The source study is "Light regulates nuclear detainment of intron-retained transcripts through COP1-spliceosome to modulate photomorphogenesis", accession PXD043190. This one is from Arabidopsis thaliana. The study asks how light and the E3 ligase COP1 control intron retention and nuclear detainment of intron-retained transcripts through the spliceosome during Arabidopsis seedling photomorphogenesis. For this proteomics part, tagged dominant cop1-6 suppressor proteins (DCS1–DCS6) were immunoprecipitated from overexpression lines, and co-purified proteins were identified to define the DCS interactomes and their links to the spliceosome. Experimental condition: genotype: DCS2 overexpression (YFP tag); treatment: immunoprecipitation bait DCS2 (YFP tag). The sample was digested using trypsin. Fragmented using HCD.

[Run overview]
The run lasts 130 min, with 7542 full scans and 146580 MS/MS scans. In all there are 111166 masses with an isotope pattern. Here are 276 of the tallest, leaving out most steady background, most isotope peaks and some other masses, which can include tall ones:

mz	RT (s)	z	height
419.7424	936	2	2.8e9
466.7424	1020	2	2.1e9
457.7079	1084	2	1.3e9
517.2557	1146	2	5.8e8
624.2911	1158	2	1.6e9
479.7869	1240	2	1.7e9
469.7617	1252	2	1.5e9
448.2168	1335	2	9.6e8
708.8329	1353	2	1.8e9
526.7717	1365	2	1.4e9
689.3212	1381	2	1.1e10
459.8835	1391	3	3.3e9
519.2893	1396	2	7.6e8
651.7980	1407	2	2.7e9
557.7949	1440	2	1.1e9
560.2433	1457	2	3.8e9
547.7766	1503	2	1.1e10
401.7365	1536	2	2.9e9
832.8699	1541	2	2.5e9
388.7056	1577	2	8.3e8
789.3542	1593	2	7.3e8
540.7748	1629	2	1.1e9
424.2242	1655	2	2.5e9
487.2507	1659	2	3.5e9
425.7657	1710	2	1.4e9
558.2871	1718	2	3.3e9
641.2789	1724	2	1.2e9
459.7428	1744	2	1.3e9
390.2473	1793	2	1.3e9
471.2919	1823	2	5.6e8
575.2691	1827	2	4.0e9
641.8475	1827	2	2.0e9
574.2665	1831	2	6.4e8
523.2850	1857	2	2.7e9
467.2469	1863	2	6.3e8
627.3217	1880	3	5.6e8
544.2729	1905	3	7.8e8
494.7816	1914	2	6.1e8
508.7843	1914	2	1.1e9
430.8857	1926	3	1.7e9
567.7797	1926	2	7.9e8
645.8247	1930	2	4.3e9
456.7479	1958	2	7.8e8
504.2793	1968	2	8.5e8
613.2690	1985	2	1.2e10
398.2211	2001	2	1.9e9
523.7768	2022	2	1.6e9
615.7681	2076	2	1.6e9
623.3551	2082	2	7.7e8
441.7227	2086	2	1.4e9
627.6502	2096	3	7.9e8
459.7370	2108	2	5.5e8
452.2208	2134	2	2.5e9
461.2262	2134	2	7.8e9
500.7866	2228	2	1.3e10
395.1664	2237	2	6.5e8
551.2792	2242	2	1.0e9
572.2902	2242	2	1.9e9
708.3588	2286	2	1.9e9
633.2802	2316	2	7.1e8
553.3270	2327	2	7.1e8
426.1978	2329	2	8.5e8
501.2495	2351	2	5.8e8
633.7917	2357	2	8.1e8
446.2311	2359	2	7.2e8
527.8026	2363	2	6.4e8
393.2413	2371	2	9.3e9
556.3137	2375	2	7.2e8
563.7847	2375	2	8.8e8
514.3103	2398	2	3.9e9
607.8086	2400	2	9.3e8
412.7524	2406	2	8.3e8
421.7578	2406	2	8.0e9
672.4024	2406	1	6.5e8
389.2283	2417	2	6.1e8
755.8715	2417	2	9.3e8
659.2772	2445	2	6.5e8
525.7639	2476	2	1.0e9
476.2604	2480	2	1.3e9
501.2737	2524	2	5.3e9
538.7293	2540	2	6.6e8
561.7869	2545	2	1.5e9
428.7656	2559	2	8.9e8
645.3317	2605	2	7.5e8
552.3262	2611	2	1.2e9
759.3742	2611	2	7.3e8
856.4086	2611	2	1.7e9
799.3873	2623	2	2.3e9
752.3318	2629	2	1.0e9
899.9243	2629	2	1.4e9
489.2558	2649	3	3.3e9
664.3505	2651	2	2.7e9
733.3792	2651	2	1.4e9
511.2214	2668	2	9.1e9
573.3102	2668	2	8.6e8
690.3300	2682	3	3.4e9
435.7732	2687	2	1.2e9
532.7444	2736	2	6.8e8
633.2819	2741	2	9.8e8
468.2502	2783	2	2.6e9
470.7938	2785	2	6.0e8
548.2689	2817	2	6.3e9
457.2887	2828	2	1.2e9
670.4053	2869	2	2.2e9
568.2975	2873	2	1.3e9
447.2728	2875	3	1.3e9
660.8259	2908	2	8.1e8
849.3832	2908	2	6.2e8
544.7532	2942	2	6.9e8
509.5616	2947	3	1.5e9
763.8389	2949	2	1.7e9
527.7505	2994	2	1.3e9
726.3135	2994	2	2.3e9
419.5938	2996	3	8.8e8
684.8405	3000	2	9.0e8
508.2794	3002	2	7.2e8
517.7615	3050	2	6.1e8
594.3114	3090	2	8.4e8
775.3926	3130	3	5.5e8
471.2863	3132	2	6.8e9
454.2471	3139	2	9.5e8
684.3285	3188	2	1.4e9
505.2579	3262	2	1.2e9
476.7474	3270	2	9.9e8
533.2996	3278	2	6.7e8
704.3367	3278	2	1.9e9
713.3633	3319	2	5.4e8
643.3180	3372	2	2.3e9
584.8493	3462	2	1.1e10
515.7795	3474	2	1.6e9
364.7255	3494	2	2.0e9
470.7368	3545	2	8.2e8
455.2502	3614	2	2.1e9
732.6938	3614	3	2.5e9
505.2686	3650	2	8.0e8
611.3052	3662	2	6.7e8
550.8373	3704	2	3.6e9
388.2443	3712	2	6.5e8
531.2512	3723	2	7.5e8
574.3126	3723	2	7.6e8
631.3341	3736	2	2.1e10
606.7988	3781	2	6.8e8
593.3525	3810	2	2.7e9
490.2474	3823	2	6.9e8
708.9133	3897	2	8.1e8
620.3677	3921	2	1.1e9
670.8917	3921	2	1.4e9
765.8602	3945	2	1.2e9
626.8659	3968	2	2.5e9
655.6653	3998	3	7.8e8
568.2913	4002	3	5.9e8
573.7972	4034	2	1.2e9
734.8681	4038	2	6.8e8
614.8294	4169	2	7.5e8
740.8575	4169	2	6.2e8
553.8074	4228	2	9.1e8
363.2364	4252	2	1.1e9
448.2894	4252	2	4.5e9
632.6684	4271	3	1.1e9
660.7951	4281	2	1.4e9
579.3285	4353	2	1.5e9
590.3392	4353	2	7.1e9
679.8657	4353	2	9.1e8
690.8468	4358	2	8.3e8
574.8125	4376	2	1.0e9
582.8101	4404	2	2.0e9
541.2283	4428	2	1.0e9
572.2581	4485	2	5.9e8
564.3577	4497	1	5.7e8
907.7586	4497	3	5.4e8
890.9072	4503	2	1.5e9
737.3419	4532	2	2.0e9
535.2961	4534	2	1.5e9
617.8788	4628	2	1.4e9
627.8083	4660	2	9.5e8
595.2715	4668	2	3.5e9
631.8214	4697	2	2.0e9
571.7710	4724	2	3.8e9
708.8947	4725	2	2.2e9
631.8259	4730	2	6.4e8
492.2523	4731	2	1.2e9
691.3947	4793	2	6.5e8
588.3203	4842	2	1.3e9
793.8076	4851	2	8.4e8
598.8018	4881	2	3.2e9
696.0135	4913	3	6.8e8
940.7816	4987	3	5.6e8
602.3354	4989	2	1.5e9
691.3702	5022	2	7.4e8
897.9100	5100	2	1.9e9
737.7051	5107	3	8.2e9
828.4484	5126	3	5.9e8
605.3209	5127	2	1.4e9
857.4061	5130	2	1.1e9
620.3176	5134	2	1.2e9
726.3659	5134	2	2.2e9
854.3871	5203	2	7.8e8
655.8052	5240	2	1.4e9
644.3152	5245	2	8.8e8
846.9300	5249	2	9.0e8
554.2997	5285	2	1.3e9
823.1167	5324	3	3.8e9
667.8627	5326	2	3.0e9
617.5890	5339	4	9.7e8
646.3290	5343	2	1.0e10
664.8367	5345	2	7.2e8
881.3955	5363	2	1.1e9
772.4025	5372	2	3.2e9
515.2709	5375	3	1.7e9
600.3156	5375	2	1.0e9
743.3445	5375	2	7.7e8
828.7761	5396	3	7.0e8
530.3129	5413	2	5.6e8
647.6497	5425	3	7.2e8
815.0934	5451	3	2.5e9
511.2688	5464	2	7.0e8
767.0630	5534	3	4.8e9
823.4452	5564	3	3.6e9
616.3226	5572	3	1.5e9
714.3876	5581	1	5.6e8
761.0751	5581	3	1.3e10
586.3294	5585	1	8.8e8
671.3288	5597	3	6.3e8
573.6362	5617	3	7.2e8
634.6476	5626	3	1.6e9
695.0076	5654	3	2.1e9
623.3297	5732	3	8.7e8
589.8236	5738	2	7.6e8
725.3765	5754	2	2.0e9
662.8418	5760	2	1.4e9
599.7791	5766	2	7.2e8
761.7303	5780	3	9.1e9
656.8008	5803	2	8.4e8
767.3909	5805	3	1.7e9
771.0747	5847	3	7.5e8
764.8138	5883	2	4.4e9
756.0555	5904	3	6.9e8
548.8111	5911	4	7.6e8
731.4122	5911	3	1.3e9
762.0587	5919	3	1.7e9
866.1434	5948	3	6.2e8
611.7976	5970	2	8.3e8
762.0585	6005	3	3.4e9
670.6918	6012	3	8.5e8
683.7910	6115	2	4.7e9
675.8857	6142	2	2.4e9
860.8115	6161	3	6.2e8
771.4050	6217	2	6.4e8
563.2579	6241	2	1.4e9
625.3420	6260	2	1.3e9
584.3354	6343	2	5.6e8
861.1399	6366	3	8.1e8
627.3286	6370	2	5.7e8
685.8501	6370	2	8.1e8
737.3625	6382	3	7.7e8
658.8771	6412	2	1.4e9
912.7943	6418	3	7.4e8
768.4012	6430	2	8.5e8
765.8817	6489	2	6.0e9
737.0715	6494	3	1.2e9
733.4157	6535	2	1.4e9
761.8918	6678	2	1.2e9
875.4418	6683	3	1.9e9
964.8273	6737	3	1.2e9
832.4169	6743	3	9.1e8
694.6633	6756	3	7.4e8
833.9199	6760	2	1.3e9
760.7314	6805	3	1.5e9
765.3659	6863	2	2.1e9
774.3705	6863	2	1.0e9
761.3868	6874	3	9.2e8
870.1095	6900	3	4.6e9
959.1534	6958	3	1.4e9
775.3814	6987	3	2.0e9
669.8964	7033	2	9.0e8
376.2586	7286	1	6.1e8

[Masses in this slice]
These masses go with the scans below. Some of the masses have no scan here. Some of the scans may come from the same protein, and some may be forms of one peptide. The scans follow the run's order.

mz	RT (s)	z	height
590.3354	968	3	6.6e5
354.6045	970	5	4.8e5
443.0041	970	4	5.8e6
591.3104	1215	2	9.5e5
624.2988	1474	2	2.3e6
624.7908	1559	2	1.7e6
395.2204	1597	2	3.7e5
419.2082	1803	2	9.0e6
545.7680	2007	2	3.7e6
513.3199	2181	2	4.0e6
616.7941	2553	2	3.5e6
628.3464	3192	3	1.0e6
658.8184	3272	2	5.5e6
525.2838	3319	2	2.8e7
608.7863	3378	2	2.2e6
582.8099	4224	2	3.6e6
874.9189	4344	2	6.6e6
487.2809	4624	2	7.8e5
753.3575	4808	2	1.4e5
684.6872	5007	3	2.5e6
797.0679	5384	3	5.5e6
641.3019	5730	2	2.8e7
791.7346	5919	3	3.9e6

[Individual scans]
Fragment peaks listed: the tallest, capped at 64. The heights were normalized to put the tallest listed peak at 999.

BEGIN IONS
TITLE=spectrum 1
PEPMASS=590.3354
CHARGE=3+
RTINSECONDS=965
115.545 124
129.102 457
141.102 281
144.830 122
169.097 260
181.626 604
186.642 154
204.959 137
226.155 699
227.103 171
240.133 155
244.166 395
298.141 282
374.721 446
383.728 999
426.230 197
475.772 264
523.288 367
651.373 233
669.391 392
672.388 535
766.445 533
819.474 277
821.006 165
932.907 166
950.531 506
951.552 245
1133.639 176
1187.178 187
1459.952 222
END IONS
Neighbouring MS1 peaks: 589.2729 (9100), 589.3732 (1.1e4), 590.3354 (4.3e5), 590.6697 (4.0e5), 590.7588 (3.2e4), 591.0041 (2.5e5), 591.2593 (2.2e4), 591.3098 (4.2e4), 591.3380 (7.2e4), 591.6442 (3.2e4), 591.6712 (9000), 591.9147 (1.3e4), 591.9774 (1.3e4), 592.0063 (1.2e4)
Proposed sequence: APEKPAPKPSPPAEKPK
Probability: 99%
Competing matches: none found
From: Dihydrolipoyllysine-residue succinyltransferase component of 2-oxoglutarate dehydrogenase complex 1, mitochondrial (At5g55070, Q9FLQ4)
Assigned peaks: {"y7²⁺": 383.728, "y2-H2O": 226.155, "y13²⁺": 672.388, "y7": 766.445, "y9": 950.531, "y1-H2O": 129.102, "y7-H2O²⁺": 374.721, "y2": 244.166, "y6": 669.391, "b5": 523.288, "b3": 298.141, "a2": 141.102, "b8": 819.474, "y9²⁺": 475.772, "b2": 169.097, "b4": 426.230, "internal PE": 227.103}

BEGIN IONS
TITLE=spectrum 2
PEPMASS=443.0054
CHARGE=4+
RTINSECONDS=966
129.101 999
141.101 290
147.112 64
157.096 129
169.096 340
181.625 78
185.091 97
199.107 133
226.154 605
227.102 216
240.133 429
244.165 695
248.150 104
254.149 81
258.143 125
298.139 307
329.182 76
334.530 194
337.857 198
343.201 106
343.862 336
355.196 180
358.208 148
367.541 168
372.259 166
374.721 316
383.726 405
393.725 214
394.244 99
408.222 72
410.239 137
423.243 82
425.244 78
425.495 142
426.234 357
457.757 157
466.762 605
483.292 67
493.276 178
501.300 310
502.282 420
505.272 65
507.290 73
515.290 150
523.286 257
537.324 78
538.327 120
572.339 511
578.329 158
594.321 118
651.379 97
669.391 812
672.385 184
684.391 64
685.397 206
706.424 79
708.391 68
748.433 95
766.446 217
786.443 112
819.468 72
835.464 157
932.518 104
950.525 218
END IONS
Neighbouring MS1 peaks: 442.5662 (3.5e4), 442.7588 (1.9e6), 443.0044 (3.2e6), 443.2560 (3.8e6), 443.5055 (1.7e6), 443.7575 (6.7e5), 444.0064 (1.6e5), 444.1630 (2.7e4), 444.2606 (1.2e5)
Same neutral mass as scan 1, at another charge and at about the same time. Recurring here: that scan's b5, b8, y2, y6, y7, y7²⁺, y9 and y13²⁺.
Proposed sequence: APEKPAPKPSPPAEKPK
Probability: 98%
Competing matches: none found
From: Dihydrolipoyllysine-residue succinyltransferase component of 2-oxoglutarate dehydrogenase complex 1, mitochondrial (At5g55070, Q9FLQ4)
Assigned peaks: {"y1-H2O": 129.101, "y6": 669.391, "y2": 244.165, "y2-H2O": 226.154, "y9-H2O²⁺": 466.762, "y5": 572.339, "internal EK-H2O": 240.133, "b10²⁺": 502.282, "y7²⁺": 383.726, "b4": 426.234, "b2": 169.096, "y7-H2O²⁺": 374.721, "y4": 501.300, "b3": 298.139, "a2": 141.101, "b5": 523.286, "y9": 950.525, "y7": 766.446, "internal PE": 227.102, "y13²⁺": 672.385, "internal PEK": 355.196, "b10-H2O²⁺": 493.276, "b11³⁺": 367.541, "y3": 372.259, "internal PAPKPS": 578.329, "y8-H2O": 835.464, "y16⁴⁺ iso1": 425.495, "b8²⁺": 410.239, "internal PE-CO": 199.107, "internal PS-CO": 157.096, "internal EK": 258.143, "b6": 594.321, "y9-H2O": 932.518, "internal KPAP": 394.244, "internal PS": 185.091, "y6-H2O": 651.379, "y7-H2O": 748.433, "y16⁴⁺": 425.244, "internal AEK": 329.182, "internal PKPSP": 507.290, "b8": 819.468, "b4-H2O": 408.222, "y4-H2O": 483.292, "b5-H2O": 505.272, "y1": 147.112}

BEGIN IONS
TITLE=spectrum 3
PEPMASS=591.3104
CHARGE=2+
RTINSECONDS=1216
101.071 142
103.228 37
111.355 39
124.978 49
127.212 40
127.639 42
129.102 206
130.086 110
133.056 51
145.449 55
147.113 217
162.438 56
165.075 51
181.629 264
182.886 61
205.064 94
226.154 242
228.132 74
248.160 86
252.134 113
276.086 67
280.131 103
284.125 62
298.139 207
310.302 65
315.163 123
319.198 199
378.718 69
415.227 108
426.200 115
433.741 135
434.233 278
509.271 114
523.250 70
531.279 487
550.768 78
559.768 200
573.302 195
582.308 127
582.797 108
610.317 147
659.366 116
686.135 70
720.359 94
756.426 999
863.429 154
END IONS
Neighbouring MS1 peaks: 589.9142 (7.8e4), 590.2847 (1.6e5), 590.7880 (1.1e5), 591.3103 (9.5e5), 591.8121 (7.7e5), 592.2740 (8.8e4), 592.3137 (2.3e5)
Proposed sequence: [-17.0265]-QSVQPKPDATK
Probability: 99%
Competing matches: none found
From: Zinc finger CCCH domain-containing protein 21 (At2g20280, Q9SK74)
Assigned peaks: {"y7": 756.426, "y5": 531.279, "y4": 434.233, "internal PK": 226.154, "y1": 147.113, "b3": 298.139, "y1-H2O": 129.102, "y3": 319.198, "b8": 863.429, "internal PKPDAT": 610.317, "Imm-Q": 101.071, "y8-H2O²⁺": 433.741, "precursor-H2O²⁺": 582.308, "y6": 659.366, "b4": 426.200, "internal PKPDA": 509.271, "y1-NH3": 130.086, "precursor-NH3²⁺": 582.797, "b3-H2O": 280.131, "y2": 248.160, "internal VQ": 228.132, "b5": 523.250, "y7²⁺": 378.718, "internal PDA": 284.125}

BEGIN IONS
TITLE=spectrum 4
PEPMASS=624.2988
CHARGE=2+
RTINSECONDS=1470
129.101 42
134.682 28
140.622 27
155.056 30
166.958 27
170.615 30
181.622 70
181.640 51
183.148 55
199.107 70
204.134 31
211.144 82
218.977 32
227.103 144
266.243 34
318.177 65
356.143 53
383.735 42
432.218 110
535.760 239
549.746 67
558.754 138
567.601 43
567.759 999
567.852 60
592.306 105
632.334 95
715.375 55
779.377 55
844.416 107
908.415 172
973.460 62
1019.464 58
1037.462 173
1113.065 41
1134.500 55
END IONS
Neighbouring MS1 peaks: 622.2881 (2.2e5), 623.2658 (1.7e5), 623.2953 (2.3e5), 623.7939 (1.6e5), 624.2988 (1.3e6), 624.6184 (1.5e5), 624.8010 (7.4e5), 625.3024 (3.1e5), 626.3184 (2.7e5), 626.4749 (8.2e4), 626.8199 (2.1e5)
Proposed sequence: LPEEM[+15.9949]TVNGGGK
Probability: 99%
Competing matches: none found
From: Glycerol-3-phosphate 2-O-acyltransferase 4 (GPAT4, Q9LMM0) (or a close relative)
Assigned peaks: {"y11²⁺": 567.759, "y11-CH4SO²⁺": 535.760, "y10": 1037.462, "y9": 908.415, "internal PE": 227.103, "y11-H2O²⁺": 558.754, "y5": 432.218, "y9-CH4SO": 844.416, "y7": 632.334, "b2": 211.144, "internal PE-CO": 199.107, "y4": 318.177, "y10-CH4SO": 973.460, "y8-CH4SO": 715.375, "y11": 1134.500, "y8": 779.377, "a2": 183.148, "internal PEE": 356.143, "y1-H2O": 129.101, "y2": 204.134}

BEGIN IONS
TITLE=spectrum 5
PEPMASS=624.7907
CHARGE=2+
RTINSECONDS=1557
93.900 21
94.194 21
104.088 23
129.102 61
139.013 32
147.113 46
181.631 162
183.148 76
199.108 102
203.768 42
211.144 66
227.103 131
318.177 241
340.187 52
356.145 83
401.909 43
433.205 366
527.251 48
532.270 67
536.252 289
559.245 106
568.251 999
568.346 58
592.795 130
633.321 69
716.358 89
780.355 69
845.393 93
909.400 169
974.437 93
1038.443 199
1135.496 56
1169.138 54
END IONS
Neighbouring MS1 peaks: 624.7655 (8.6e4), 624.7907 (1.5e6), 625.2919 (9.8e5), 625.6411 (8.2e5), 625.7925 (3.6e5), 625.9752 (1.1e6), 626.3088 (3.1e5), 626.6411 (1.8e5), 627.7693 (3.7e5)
Relative to scan 4, this peptide measures about 0.98 Da heavier. Shared peaks include that scan's b2 and y4. Moved by the same mass: scan 4's y5 to 433.205, y7 to 633.321, y8 to 780.355, y9 to 909.400, y10 to 1038.443.
Proposed sequence: LPEEM[+15.9949]TVN[+0.9840]GGGK
Probability: 99%
Competing matches: none found
From: Glycerol-3-phosphate 2-O-acyltransferase 4 (GPAT4, Q9LMM0) (or a close relative)
Assigned peaks: {"y11²⁺": 568.251, "y5": 433.205, "y11-CH4SO²⁺": 536.252, "y4": 318.177, "y10": 1038.443, "y9": 909.400, "internal PE": 227.103, "precursor-CH4SO²⁺": 592.795, "y11-H2O²⁺": 559.245, "internal PE-CO": 199.108, "y10-CH4SO": 974.437, "y8-CH4SO": 716.358, "internal PEE": 356.145, "a2": 183.148, "y8": 780.355, "y7": 633.321, "y6": 532.270, "b2": 211.144, "y1-H2O": 129.102, "y11": 1135.496, "b3": 340.187, "y1": 147.113}

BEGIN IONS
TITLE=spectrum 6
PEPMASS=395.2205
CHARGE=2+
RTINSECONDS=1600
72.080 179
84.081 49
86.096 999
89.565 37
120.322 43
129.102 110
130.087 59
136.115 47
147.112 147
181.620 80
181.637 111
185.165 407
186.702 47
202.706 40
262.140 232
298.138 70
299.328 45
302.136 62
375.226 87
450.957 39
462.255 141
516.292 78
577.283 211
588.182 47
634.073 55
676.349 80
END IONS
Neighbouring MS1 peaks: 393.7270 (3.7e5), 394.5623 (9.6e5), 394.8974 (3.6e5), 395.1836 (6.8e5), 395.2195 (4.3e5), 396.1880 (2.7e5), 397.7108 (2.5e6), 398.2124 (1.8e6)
Proposed sequence: LVDSLDK
Probability: 99%
Competing matches: none found
From: GPN-loop GTPase QQT2 (QQT2, Q8W586)
Assigned peaks: {"Imm-L/I": 86.096, "a2": 185.165, "y2": 262.140, "y5": 577.283, "Imm-V": 72.080, "y1": 147.112, "y4": 462.255, "y1-H2O": 129.102, "y3": 375.226, "y6": 676.349, "internal VDS": 302.136, "y1-NH3": 130.087, "Imm-K-NH3": 84.081}

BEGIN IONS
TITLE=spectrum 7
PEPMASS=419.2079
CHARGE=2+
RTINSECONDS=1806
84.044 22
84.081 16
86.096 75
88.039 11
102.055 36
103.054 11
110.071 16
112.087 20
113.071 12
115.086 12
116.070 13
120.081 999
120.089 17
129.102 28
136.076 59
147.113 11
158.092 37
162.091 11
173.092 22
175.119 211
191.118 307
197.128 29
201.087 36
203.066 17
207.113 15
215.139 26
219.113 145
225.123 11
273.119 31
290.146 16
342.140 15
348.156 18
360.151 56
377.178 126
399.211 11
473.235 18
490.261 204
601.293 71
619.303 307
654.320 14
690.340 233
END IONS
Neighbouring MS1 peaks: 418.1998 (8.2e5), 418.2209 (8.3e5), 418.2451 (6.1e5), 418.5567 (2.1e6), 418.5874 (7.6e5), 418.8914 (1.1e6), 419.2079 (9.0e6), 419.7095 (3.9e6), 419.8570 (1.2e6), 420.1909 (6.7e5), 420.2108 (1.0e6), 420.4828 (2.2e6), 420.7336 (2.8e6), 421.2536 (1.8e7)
Proposed sequence: FAELSDR
Probability: 99%
Competing matches: none found
From: Glycerol-3-phosphate 2-O-acyltransferase 4 (GPAT4, Q9LMM0) (or a close relative)
Assigned peaks: {"Imm-F": 120.081, "a2": 191.118, "y5": 619.303, "y6": 690.340, "y1": 175.119, "y4": 490.261, "b2": 219.113, "y3": 377.178, "Imm-L/I": 86.096, "y5-H2O": 601.293, "y3-NH3": 360.151, "y1-NH3": 158.092, "internal AE": 201.087, "Imm-E": 102.055, "y2-NH3": 273.119, "internal AE-CO": 173.092, "Imm-E-H2O": 84.044, "Imm-R-NH3": 112.087, "b3": 348.156, "y4-NH3": 473.235, "internal SD": 203.066, "y2": 290.146, "Imm-D": 88.039}

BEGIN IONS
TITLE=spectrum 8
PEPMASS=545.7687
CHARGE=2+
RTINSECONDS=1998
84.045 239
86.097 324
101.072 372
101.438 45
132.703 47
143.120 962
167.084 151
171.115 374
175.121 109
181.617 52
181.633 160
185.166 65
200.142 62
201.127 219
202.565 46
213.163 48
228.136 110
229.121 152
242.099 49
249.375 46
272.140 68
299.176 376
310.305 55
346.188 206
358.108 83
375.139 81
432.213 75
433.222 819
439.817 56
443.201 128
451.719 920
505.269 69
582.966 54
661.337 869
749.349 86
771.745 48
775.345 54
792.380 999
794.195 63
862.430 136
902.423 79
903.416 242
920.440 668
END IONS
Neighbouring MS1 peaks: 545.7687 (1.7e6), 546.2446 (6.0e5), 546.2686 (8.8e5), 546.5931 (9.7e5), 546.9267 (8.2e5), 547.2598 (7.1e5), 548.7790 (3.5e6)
Proposed sequence: AVQMDISGNR
Probability: 99%
Competing matches: none found
From: Small ribosomal subunit protein eS7y (RPS7B, Q9M885)
Assigned peaks: {"y7": 792.380, "a2": 143.120, "y8-H2O²⁺": 451.719, "y6": 661.337, "y4": 433.222, "y8": 920.440, "b3": 299.176, "b2": 171.115, "Imm-Q": 101.072, "Imm-L/I": 86.097, "y8-NH3": 903.416, "Imm-Q-NH3": 84.045, "internal IS": 201.127, "y3": 346.188, "internal DI": 229.121, "internal VQ": 228.136, "y1": 175.121, "internal QMD": 375.139, "y8-H2O": 902.423, "y2-NH3": 272.140, "internal VQ-CO": 200.142, "y7-NH3": 775.345}

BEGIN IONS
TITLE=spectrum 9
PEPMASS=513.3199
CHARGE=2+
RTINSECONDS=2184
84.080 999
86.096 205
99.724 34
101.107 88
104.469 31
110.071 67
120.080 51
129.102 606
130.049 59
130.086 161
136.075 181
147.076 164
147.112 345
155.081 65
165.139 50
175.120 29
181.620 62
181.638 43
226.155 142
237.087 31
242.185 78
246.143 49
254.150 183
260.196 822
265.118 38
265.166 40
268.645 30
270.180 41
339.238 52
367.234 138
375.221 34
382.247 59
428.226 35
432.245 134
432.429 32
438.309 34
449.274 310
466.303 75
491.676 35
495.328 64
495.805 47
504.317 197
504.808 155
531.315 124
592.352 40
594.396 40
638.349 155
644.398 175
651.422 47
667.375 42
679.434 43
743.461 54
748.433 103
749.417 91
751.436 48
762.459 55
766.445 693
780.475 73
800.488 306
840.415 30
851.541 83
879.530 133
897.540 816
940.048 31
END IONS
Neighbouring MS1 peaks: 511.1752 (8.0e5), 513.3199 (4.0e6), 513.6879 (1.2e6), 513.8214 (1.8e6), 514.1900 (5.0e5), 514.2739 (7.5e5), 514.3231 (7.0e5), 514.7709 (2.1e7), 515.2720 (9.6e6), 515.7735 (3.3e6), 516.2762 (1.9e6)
Proposed sequence: KPGVLVGDLK
Probability: 99%
Competing matches: none found
From: Glycerol-3-phosphate 2-O-acyltransferase 4 (GPAT4, Q9LMM0) (or a close relative)
Assigned peaks: {"Imm-K-NH3": 84.080, "y2": 260.196, "y9": 897.540, "b8": 766.445, "y1-H2O": 129.102, "y1": 147.112, "y9²⁺": 449.274, "y8": 800.488, "Imm-L/I": 86.096, "precursor-H2O²⁺": 504.317, "internal PGV": 254.150, "y6": 644.398, "y1-NH3": 130.086, "precursor-NH3²⁺": 504.808, "b2": 226.155, "internal PGVL": 367.234, "y4": 432.245, "b9": 879.530, "y5": 531.315, "b8-H2O": 748.433, "b8-NH3": 749.417, "a1": 101.107, "y2-H2O": 242.185, "internal PGVLV": 466.303, "internal PG": 155.081, "b5": 495.328, "b4": 382.247, "y7": 743.461, "b7": 651.422, "internal GVL": 270.180, "b6": 594.396, "b3-H2O": 265.166, "y3": 375.221}

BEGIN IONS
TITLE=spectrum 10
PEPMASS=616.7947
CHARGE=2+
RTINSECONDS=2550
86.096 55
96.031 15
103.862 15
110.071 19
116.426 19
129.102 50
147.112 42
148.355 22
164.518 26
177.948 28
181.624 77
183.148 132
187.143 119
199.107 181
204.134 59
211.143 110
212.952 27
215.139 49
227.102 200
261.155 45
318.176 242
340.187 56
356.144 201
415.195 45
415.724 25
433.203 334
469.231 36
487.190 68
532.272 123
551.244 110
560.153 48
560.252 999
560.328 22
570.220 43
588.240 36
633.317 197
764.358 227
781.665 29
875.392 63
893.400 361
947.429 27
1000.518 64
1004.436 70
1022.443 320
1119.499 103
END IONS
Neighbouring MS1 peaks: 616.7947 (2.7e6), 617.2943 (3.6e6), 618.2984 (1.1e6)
Compared with scan 5, the neutral mass is about 15.99 Da lighter. Recurring here: scan 5's b2, b3, y1, y4, y5, y6 and y7. Shifted by that mass, divided by the ion's charge: that scan's y8 to 764.358, y9 to 893.400, y10 to 1022.443, y11 to 1119.499, y11²⁺ to 560.252.
Proposed sequence: LPEEMTVN[+0.9840]GGGK
Probability: 99%
Competing matches: none found
From: Glycerol-3-phosphate 2-O-acyltransferase 4 (GPAT4, Q9LMM0) (or a close relative)
Assigned peaks: {"y11²⁺": 560.252, "y9": 893.400, "y5": 433.203, "y10": 1022.443, "y4": 318.176, "y8": 764.358, "internal PEE": 356.144, "internal PE": 227.102, "y7": 633.317, "internal PE-CO": 199.107, "a2": 183.148, "y6": 532.272, "y11-H2O²⁺": 551.244, "b2": 211.143, "y11": 1119.499, "y10-H2O": 1004.436, "y9-H2O": 875.392, "y2": 204.134, "b3": 340.187, "Imm-L/I": 86.096, "y1-H2O": 129.102, "y3": 261.155, "y1": 147.112, "b4": 469.231}

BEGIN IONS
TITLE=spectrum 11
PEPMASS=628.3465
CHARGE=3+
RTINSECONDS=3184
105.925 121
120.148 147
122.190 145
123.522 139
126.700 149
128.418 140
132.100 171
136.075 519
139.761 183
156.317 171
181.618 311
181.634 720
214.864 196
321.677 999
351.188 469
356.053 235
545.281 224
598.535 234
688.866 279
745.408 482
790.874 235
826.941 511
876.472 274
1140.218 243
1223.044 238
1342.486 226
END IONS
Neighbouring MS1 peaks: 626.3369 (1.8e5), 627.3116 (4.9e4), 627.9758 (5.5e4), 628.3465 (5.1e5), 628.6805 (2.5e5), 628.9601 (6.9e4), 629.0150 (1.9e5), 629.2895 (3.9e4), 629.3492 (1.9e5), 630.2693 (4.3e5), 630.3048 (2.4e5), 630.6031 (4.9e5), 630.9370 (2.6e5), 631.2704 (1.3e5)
Proposed sequence: GHRPPPPSPGKPGNLYVL
Probability: 90%
Competing matches: none found
From: Glycerol-3-phosphate 2-O-acyltransferase 4 (GPAT4, Q9LMM0)
Assigned peaks: {"b6²⁺": 321.677, "Imm-Y": 136.075, "b16²⁺": 826.941, "b15²⁺": 745.408, "b3": 351.188, "b14²⁺": 688.866, "b17²⁺": 876.472, "y1": 132.100}

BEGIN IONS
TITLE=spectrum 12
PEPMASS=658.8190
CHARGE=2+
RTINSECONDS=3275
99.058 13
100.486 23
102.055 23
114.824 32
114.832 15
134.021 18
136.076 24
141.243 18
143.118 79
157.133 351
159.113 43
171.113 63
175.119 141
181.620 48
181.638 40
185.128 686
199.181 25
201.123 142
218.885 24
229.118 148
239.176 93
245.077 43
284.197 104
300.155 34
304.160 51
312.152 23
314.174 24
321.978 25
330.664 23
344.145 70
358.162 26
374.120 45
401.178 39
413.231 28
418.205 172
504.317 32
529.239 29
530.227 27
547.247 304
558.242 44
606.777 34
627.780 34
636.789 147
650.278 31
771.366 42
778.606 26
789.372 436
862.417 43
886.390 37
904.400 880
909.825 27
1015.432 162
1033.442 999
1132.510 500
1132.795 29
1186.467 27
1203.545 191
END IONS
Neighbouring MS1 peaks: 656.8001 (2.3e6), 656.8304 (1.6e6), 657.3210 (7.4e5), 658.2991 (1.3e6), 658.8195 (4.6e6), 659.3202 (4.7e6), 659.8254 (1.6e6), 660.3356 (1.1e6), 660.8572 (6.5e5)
Proposed sequence: LAVEDEIENER
Probability: 99%
Competing matches: none found
From: Zinc finger CCCH domain-containing protein 21 (At2g20280, Q9SK74)
Assigned peaks: {"y8": 1033.442, "y7": 904.400, "b2": 185.128, "y9": 1132.510, "y6": 789.372, "a2": 157.133, "y4": 547.247, "y10": 1203.545, "y3": 418.205, "y8-H2O": 1015.432, "internal VE": 229.118, "internal VE-CO": 201.123, "y1": 175.119, "b3": 284.197, "internal AV-CO": 143.118, "internal VED": 344.145, "internal AV": 171.113, "y2": 304.160, "internal EDE": 374.120, "y9-NH3²⁺": 558.242, "internal ED": 245.077, "y6-H2O": 771.366, "y3-NH3": 401.178, "y7-H2O": 886.390, "internal AVE": 300.155, "y4-H2O": 529.239, "internal DEI": 358.162, "Imm-E": 102.055}

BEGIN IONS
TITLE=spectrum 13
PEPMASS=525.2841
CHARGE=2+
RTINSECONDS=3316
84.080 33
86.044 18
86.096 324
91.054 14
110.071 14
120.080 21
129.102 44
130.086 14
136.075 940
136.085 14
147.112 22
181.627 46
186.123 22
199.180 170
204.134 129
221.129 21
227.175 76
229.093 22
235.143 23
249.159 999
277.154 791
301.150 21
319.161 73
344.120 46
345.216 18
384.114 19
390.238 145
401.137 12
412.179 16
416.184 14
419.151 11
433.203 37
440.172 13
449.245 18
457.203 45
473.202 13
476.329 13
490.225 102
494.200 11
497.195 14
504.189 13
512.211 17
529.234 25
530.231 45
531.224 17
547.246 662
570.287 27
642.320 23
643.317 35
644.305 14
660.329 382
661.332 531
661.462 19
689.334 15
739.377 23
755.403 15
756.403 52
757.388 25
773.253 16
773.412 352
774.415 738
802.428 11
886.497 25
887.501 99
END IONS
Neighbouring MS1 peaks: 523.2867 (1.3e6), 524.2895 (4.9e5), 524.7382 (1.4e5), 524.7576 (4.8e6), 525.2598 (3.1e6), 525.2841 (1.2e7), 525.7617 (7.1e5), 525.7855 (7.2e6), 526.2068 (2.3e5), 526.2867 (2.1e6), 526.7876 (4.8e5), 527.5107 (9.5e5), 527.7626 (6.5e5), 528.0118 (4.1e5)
Proposed sequence: YLLLGGNDGK
Probability: 99%
Competing matches: none found
From: Glycerol-3-phosphate 2-O-acyltransferase 4 (GPAT4, Q9LMM0) (or a close relative)
Assigned peaks: {"a2": 249.159, "Imm-Y": 136.075, "b2": 277.154, "y6": 547.246, "y7": 660.329, "y8": 773.412, "Imm-L/I": 86.096, "internal LL-CO": 199.180, "b3": 390.238, "y2": 204.134, "y5": 490.225, "internal LL": 227.175, "y3": 319.161, "internal GGND": 344.120, "y1-H2O": 129.102, "y4": 433.203, "Imm-K-NH3": 84.080, "y6-H2O": 529.234, "y9": 886.497, "y7-H2O": 642.320, "y1": 147.112, "internal GGN": 229.093, "y2-H2O": 186.123, "y3-H2O": 301.150, "y8-H2O": 755.403, "y1-NH3": 130.086, "y5-NH3": 473.202}

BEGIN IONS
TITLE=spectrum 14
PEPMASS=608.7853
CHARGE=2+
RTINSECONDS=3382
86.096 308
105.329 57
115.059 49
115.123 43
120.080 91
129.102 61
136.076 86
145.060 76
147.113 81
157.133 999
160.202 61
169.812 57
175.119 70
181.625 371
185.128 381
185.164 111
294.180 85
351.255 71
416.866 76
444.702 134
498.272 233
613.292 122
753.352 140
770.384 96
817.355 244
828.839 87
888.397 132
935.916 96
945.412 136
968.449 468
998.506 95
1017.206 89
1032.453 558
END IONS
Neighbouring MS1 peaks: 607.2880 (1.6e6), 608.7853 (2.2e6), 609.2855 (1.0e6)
Proposed sequence: AISGAGM[+15.9949]DGFFK
Probability: 99%
Competing matches: none found
From: GPN-loop GTPase QQT2 (QQT2, Q8W586)
Assigned peaks: {"a2": 157.133, "y10": 1032.453, "y10-CH4SO": 968.449, "b2": 185.128, "Imm-L/I": 86.096, "y7": 817.355, "y4": 498.272, "y7-CH4SO": 753.352, "y9": 945.412, "y8²⁺": 444.702, "y8": 888.397, "y5": 613.292, "Imm-F": 120.080, "y2": 294.180, "y1": 147.113, "internal SG": 145.060, "y1-H2O": 129.102}

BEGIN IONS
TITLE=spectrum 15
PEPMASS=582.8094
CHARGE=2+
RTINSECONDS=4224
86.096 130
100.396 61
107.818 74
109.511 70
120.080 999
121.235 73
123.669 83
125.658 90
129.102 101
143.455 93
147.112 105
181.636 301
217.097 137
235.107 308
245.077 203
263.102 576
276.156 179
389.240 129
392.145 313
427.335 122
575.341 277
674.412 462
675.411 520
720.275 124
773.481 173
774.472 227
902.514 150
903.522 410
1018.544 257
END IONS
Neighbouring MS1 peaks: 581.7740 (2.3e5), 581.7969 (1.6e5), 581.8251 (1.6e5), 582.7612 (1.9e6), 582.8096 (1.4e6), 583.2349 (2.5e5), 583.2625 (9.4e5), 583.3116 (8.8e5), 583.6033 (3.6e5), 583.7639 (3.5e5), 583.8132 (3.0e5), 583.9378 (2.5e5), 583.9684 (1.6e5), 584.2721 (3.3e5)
Proposed sequence: FDEVVSVIEK
Probability: 99%
Competing matches: none found
From: GPN-loop GTPase QQT2 (QQT2, Q8W586)
Assigned peaks: {"Imm-F": 120.080, "b2": 263.102, "y6": 674.412, "b3": 392.145, "a2": 235.107, "y5": 575.341, "internal DE": 245.077, "y2": 276.156, "y7": 773.481, "y8": 902.514, "Imm-L/I": 86.096, "y3": 389.240, "y1": 147.112, "y1-H2O": 129.102}

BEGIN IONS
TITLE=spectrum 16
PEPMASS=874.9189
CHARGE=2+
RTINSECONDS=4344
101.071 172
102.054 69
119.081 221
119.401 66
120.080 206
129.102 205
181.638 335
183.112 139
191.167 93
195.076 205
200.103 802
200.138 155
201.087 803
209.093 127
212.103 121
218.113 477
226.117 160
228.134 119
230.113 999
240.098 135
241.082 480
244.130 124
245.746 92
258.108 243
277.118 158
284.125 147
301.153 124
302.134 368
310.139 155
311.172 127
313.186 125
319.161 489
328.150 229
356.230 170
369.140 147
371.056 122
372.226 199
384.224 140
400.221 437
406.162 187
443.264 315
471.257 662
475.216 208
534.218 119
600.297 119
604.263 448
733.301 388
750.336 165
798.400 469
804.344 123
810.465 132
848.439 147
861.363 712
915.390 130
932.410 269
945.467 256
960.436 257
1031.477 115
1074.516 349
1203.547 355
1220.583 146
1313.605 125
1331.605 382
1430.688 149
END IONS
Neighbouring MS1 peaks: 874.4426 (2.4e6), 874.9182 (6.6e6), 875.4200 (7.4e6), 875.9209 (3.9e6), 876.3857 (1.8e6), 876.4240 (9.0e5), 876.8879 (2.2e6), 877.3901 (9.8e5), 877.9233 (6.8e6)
Proposed sequence: DKGVAPTEFEEQVTQA
Probability: 99%
Competing matches: none found
From: Small ribosomal subunit protein eS7y (RPS7B, Q9M885)
Assigned peaks: {"y2-NH3": 201.087, "y2-H2O": 200.103, "b5": 471.257, "y3": 319.161, "y2": 218.113, "b8": 798.400, "internal PTEFE": 604.263, "b4": 400.221, "internal PTEFEE": 733.301, "b12": 1331.605, "y3-NH3": 302.134, "b11": 1203.547, "b10": 1074.516, "a5": 443.264, "b9": 945.467, "internal PTE": 328.150, "internal PTEF": 475.216, "Imm-F": 120.080, "a4": 372.226, "internal EFE": 406.162, "Imm-Q": 101.071, "internal KGVA": 356.230, "b2-H2O": 226.117, "internal PTE-H2O": 310.139, "b13": 1430.688, "b3-NH3": 284.125, "b12-H2O": 1313.605, "b2": 244.130, "b3": 301.153, "internal GVA": 228.134, "internal FEEQ": 534.218, "Imm-E": 102.054}

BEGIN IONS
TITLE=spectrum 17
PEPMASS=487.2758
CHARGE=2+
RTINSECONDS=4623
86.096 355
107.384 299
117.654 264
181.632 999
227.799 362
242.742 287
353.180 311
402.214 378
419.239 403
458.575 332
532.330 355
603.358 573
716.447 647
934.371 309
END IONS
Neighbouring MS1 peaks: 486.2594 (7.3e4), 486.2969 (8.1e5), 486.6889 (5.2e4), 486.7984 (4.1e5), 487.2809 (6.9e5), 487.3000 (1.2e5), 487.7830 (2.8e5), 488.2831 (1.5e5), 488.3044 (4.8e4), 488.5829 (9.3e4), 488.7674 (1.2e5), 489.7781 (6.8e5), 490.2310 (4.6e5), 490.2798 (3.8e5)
Proposed sequence: EQLALPFR
Probability: 99%
Competing matches: none found
From: hypothetical protein (AT9943_LOCUS93, A0A7G2DPA7)
Assigned peaks: {"y6": 716.447, "y5": 603.358, "y3": 419.239, "y3-NH3": 402.214, "Imm-L/I": 86.096, "y4": 532.330, "b3-H2O": 353.180}

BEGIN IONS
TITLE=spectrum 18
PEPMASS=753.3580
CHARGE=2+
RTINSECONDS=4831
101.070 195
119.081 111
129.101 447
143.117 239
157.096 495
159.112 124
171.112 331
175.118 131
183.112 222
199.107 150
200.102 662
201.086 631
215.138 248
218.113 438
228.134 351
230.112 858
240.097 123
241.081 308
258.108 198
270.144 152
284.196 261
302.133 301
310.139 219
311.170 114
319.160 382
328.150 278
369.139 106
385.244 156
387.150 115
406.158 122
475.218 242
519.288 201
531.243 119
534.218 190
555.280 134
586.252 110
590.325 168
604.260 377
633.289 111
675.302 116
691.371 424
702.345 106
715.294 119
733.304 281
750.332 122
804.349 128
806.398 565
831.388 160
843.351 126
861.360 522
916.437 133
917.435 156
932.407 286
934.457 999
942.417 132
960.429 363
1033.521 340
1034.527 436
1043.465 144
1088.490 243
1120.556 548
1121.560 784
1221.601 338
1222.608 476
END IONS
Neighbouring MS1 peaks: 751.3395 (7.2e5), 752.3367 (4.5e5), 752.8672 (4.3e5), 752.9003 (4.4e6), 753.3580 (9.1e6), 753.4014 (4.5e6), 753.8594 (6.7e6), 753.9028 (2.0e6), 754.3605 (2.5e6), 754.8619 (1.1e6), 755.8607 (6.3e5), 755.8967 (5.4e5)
Compared with scan 16, this peptide measures about 243.12 Da lighter. Shared peaks include that scan's y2 and y3. Moved by the same mass: scan 16's b4 to 157.096 (b2 here), b5 to 228.134 (b3 here), b8 to 555.280 (b6 here), b9 to 702.345 (b7 here), b10 to 831.388 (b8 here).
Proposed sequence: GVAPTEFEEQVTQA
Probability: 99%
Competing matches: none found
From: Small ribosomal subunit protein eS7y (RPS7B, Q9M885)
Assigned peaks: {"y2-H2O": 200.102, "y2-NH3": 201.086, "b2": 157.096, "a2": 129.101, "y2": 218.113, "y3": 319.160, "internal PTEFE": 604.260, "b9": 960.429, "b3": 228.134, "y3-NH3": 302.133, "internal PTEFEE": 733.304, "internal PTE": 328.150, "b10": 1088.490, "internal PTEF": 475.218, "internal PTE-H2O": 310.139, "Imm-Q": 101.070, "internal FEEQ": 534.218, "b8": 831.388, "internal APT": 270.144, "b6": 555.280, "b9-H2O": 942.417, "internal EFE": 406.158, "internal EEQ": 387.150, "internal EEQ-H2O": 369.139, "b7": 702.345}

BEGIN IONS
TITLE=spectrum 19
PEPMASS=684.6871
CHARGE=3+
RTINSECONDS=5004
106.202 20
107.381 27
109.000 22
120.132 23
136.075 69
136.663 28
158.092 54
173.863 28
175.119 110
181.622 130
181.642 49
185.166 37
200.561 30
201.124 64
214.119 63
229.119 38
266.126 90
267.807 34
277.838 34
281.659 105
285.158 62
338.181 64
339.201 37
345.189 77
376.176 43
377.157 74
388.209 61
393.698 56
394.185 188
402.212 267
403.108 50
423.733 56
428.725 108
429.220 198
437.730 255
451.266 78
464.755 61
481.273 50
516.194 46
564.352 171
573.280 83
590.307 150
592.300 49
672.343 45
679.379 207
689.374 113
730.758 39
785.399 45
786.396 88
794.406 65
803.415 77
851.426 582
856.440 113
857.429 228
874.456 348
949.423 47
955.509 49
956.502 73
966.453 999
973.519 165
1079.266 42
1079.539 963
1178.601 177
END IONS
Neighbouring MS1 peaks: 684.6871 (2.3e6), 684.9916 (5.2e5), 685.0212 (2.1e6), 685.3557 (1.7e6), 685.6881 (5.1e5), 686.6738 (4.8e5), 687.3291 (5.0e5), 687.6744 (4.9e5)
Proposed sequence: QHQPVVNAVIDGDDIIYR
Probability: 99%
Competing matches: none found
From: Dihydrolipoyllysine-residue succinyltransferase component of 2-oxoglutarate dehydrogenase complex 1, mitochondrial (At5g55070, Q9FLQ4) (or a close relative)
Assigned peaks: {"y8": 966.453, "y9": 1079.539, "y7": 851.426, "b8": 874.456, "b7²⁺": 402.212, "b8²⁺": 437.730, "b8-NH3": 857.429, "y5": 679.379, "b8-NH3²⁺": 429.220, "b3": 394.185, "y10": 1178.601, "y4": 564.352, "b9": 973.519, "b5": 590.307, "b8-H2O": 856.440, "b6": 689.374, "y1": 175.119, "b8-H2O²⁺": 428.725, "b2": 266.126, "b7-NH3": 786.396, "b5-NH3": 573.280, "y3": 451.266, "b7": 803.415, "b6²⁺": 345.189, "b3-NH3": 377.157, "b9-NH3": 956.502, "Imm-Y": 136.075, "y6": 794.406, "y2": 338.181, "internal ID-CO": 201.124, "internal VN": 214.119, "internal VNA": 285.158, "b7-NH3²⁺": 393.698, "y1-NH3": 158.092, "internal DGDD": 403.108, "b9-H2O": 955.509, "y8-NH3": 949.423, "b7-H2O": 785.399, "b6-NH3": 672.343, "b3-H2O": 376.176, "internal ID": 229.119}

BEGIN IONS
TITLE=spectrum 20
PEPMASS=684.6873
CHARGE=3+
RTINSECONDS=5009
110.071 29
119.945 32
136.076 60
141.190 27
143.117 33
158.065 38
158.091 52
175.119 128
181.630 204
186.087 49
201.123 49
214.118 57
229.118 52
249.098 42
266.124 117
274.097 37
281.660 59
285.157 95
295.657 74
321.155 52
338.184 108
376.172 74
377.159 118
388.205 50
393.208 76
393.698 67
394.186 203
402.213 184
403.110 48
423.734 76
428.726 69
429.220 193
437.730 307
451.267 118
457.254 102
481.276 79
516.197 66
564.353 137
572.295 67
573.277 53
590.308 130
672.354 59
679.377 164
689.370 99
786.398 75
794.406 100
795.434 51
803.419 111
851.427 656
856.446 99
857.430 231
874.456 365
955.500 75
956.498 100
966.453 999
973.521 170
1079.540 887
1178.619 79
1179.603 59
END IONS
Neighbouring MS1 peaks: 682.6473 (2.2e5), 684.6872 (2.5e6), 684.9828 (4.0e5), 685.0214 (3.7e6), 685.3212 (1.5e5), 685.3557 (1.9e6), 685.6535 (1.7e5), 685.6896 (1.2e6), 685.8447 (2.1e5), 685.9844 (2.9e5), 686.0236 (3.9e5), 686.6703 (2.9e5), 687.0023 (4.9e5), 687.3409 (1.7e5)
The same precursor as scan 19 and at about the same time. The peaks in common include scan 19's y3, y4, y5, y6, y7, y8, y9 and y10.
Proposed sequence: QHQPVVNAVIDGDDIIYR
Probability: 99%
Competing matches: none found
From: Dihydrolipoyllysine-residue succinyltransferase component of 2-oxoglutarate dehydrogenase complex 1, mitochondrial (At5g55070, Q9FLQ4) (or a close relative)
Assigned peaks: {"y8": 966.453, "y9": 1079.540, "y7": 851.427, "b8": 874.456, "b8²⁺": 437.730, "b8-NH3": 857.430, "b3": 394.186, "b8-NH3²⁺": 429.220, "b7²⁺": 402.213, "b9": 973.521, "y5": 679.377, "y4": 564.353, "b5": 590.308, "y1": 175.119, "b3-NH3": 377.159, "y3": 451.267, "b2": 266.124, "b7": 803.419, "y2": 338.184, "y6": 794.406, "b9-NH3": 956.498, "b6": 689.370, "b8-H2O": 856.446, "internal VNA": 285.157, "y10": 1178.619, "internal PVVNA": 481.276, "b7-H2O²⁺": 393.208, "b7-NH3": 786.398, "b9-H2O": 955.500, "b5²⁺": 295.657, "b3-H2O": 376.172, "b8-H2O²⁺": 428.726, "b7-NH3²⁺": 393.698, "b5-H2O": 572.295, "Imm-Y": 136.076, "b6-NH3": 672.354, "internal VN": 214.118, "b5-NH3": 573.277, "y1-NH3": 158.091, "internal ID": 229.118, "y2-NH3": 321.155, "internal NA": 186.087, "internal ID-CO": 201.123, "internal DGDD": 403.110, "b2-NH3": 249.098, "Imm-H": 110.071}

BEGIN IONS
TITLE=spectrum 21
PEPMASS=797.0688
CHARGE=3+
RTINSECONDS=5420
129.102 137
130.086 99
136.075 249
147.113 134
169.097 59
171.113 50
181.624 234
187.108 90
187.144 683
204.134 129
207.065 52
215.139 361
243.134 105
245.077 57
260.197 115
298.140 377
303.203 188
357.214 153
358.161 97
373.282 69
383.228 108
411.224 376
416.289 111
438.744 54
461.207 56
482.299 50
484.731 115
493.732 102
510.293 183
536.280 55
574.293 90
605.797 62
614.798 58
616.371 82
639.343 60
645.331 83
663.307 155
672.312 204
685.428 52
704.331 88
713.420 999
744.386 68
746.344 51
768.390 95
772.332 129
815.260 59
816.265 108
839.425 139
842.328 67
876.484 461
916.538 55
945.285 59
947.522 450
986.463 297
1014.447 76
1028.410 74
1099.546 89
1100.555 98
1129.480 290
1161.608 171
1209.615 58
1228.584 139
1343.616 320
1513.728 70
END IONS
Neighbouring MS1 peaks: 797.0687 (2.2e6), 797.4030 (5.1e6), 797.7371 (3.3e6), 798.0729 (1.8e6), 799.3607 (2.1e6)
Proposed sequence: TLTSVHEAM[+15.9949]LEDVAYPAEIVGK
Probability: 99%
Competing matches: none found
From: Small ribosomal subunit protein eS7y (RPS7B, Q9M885)
Assigned peaks: {"y7": 713.420, "a2": 187.144, "y8": 876.484, "y9": 947.522, "internal PAE": 298.140, "internal PAEI": 411.224, "b2": 215.139, "b12": 1343.616, "b9": 986.463, "Imm-Y": 136.075, "b12²⁺": 672.312, "y3": 303.203, "internal PAEIV": 510.293, "y11": 1161.608, "b12-H2O²⁺": 663.307, "y7²⁺": 357.214, "b11": 1228.584, "b8": 839.425, "y1-H2O": 129.102, "y1": 147.113, "y2": 204.134, "b9-H2O²⁺": 484.731, "y4": 416.289, "internal LE": 243.134, "b9²⁺": 493.732, "y1-NH3": 130.086, "b10 iso1": 1100.555, "internal LED": 358.161, "b7": 768.390, "y2-NH3": 187.108, "b10": 1099.546, "y6": 616.371, "b14": 1513.728, "b11-H2O²⁺": 605.797, "b6": 639.343, "internal PA": 169.097, "b11²⁺": 614.798, "internal ED": 245.077, "internal EAM[+15.9949]L": 461.207, "y8²⁺": 438.744, "internal VA": 171.113}

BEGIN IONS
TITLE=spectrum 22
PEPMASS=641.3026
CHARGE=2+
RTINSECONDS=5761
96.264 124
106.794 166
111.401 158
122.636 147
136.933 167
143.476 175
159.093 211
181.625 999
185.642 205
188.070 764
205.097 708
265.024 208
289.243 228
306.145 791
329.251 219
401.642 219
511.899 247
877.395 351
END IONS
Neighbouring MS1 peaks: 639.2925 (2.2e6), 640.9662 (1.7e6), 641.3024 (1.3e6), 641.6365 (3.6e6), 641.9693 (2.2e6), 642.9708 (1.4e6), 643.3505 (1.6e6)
Proposed sequence: EPAYSSELVTW
Probability: 90%
Competing matches: none found
From: Exocyst complex component EXO84B (EXO84B, Q9LTB0)
Assigned peaks: {"y2": 306.145, "y1": 205.097, "b8": 877.395, "Imm-W": 159.093}

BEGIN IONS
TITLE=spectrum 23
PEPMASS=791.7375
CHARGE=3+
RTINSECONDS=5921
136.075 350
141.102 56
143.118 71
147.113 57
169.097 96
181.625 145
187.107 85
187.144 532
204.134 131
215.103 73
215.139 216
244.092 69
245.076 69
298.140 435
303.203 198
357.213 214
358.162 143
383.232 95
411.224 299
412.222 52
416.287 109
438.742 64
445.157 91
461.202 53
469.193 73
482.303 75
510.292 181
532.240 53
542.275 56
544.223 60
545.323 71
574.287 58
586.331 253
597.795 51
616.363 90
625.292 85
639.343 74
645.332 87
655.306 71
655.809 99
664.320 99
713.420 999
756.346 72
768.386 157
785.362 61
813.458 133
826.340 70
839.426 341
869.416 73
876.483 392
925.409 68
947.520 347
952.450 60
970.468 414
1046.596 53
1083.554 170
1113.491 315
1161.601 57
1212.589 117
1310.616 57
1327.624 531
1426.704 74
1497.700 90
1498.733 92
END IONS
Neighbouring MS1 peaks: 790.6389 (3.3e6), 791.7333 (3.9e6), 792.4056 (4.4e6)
Against scan 21, this peptide measures about 15.99 Da lighter. Shared peaks include that scan's y4, y6, y7, y7²⁺, y8, y8²⁺, y9 and y11. Shifted by that mass, divided by the ion's charge: that scan's b9 to 970.468, b10 to 1083.554, b11 to 1212.589, b12 to 1327.624, b12²⁺ to 664.320.
Proposed sequence: TLTSVHEAMLEDVAYPAEIVGK
Probability: 99%
Competing matches: none found
From: Small ribosomal subunit protein eS7y (RPS7B, Q9M885)
Assigned peaks: {"y7": 713.420, "a2": 187.144, "b12": 1327.624, "internal PAE": 298.140, "b9": 970.468, "y8": 876.483, "Imm-Y": 136.075, "y9": 947.520, "b8": 839.426, "internal PAEI": 411.224, "b2": 215.139, "y7²⁺": 357.213, "y3": 303.203, "internal PAEIV": 510.292, "b10": 1083.554, "b7": 768.386, "internal LED": 358.162, "y2": 204.134, "b11": 1212.589, "y4": 416.287, "b12-H2O²⁺ iso1": 655.809, "b12²⁺": 664.320, "internal PA": 169.097, "b14": 1497.700, "y6": 616.363, "y2-NH3": 187.107, "b13": 1426.704, "b6": 639.343, "internal DV": 215.103, "y5": 545.323, "b12-H2O²⁺": 655.306, "internal ED": 245.076, "y8²⁺": 438.742, "b9-H2O": 952.450, "y1": 147.113, "y11": 1161.601, "internal PA-CO": 141.102, "b10²⁺": 542.275, "internal YPAE": 461.202, "y10": 1046.596, "b11-H2O²⁺": 597.795}

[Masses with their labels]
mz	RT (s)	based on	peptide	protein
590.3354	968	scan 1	APEKPAPKPSPPAEKPK	At5g55070
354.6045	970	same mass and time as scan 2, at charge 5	APEKPAPKPSPPAEKPK	At5g55070
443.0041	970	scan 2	APEKPAPKPSPPAEKPK	At5g55070
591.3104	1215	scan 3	[-17.0265]-QSVQPKPDATK	At2g20280
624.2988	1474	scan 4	LPEEM[+15.9949]TVNGGGK	GPAT4 (or a close relative)
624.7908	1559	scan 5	LPEEM[+15.9949]TVN[+0.9840]GGGK	GPAT4 (or a close relative)
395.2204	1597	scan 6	LVDSLDK	QQT2
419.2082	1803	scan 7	FAELSDR	GPAT4 (or a close relative)
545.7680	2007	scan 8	AVQMDISGNR	RPS7B
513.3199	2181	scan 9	KPGVLVGDLK	GPAT4 (or a close relative)
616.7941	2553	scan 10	LPEEMTVN[+0.9840]GGGK	GPAT4 (or a close relative)
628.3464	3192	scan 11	GHRPPPPSPGKPGNLYVL	GPAT4
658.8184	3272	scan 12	LAVEDEIENER	At2g20280
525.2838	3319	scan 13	YLLLGGNDGK	GPAT4 (or a close relative)
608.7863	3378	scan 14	AISGAGM[+15.9949]DGFFK	QQT2
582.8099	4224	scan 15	FDEVVSVIEK	QQT2
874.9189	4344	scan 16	DKGVAPTEFEEQVTQA	RPS7B
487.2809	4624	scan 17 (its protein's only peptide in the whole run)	EQLALPFR	hypothetical protein (A0A7G2DPA7) (rests on one peptide)
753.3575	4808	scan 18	GVAPTEFEEQVTQA	RPS7B
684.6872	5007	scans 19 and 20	QHQPVVNAVIDGDDIIYR	At5g55070 (or a close relative)
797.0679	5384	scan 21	TLTSVHEAM[+15.9949]LEDVAYPAEIVGK	RPS7B
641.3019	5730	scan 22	EPAYSSELVTW	EXO84B
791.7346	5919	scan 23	TLTSVHEAMLEDVAYPAEIVGK	RPS7B

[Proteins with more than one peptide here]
- Scans 1, 2, 19 and 20: 2 peptides of Dihydrolipoyllysine-residue succinyltransferase component of 2-oxoglutarate dehydrogenase complex 1, mitochondrial (At5g55070, Q9FLQ4). These scans cover residues 183-199 and 306-323 of its 464 residues. 1 of the peptides could also come from a close relative.
- Scans 3 and 12: 2 peptides of Zinc finger CCCH domain-containing protein 21 (At2g20280, Q9SK74). These scans cover residues 43-53 and 218-228 of its 371 residues.
- Scans 4, 5, 7, 9, 10, 11 and 13: 5 peptides of Glycerol-3-phosphate 2-O-acyltransferase 4 (GPAT4, Q9LMM0). These scans cover residues 169-178, 292-309, 391-397, 442-453 and 483-492 of its 503 residues. 4 of the peptides could also come from a close relative.
- Scans 6, 14 and 15: 3 peptides of GPN-loop GTPase QQT2 (QQT2, Q8W586). These scans cover residues 19-25, 124-133 and 267-278 of its 379 residues.
- Scans 8, 16, 18, 21 and 23: 4 peptides of Small ribosomal subunit protein eS7y (RPS7B, Q9M885). These scans cover residues 11-26, 49-58 and 118-139 of its 191 residues.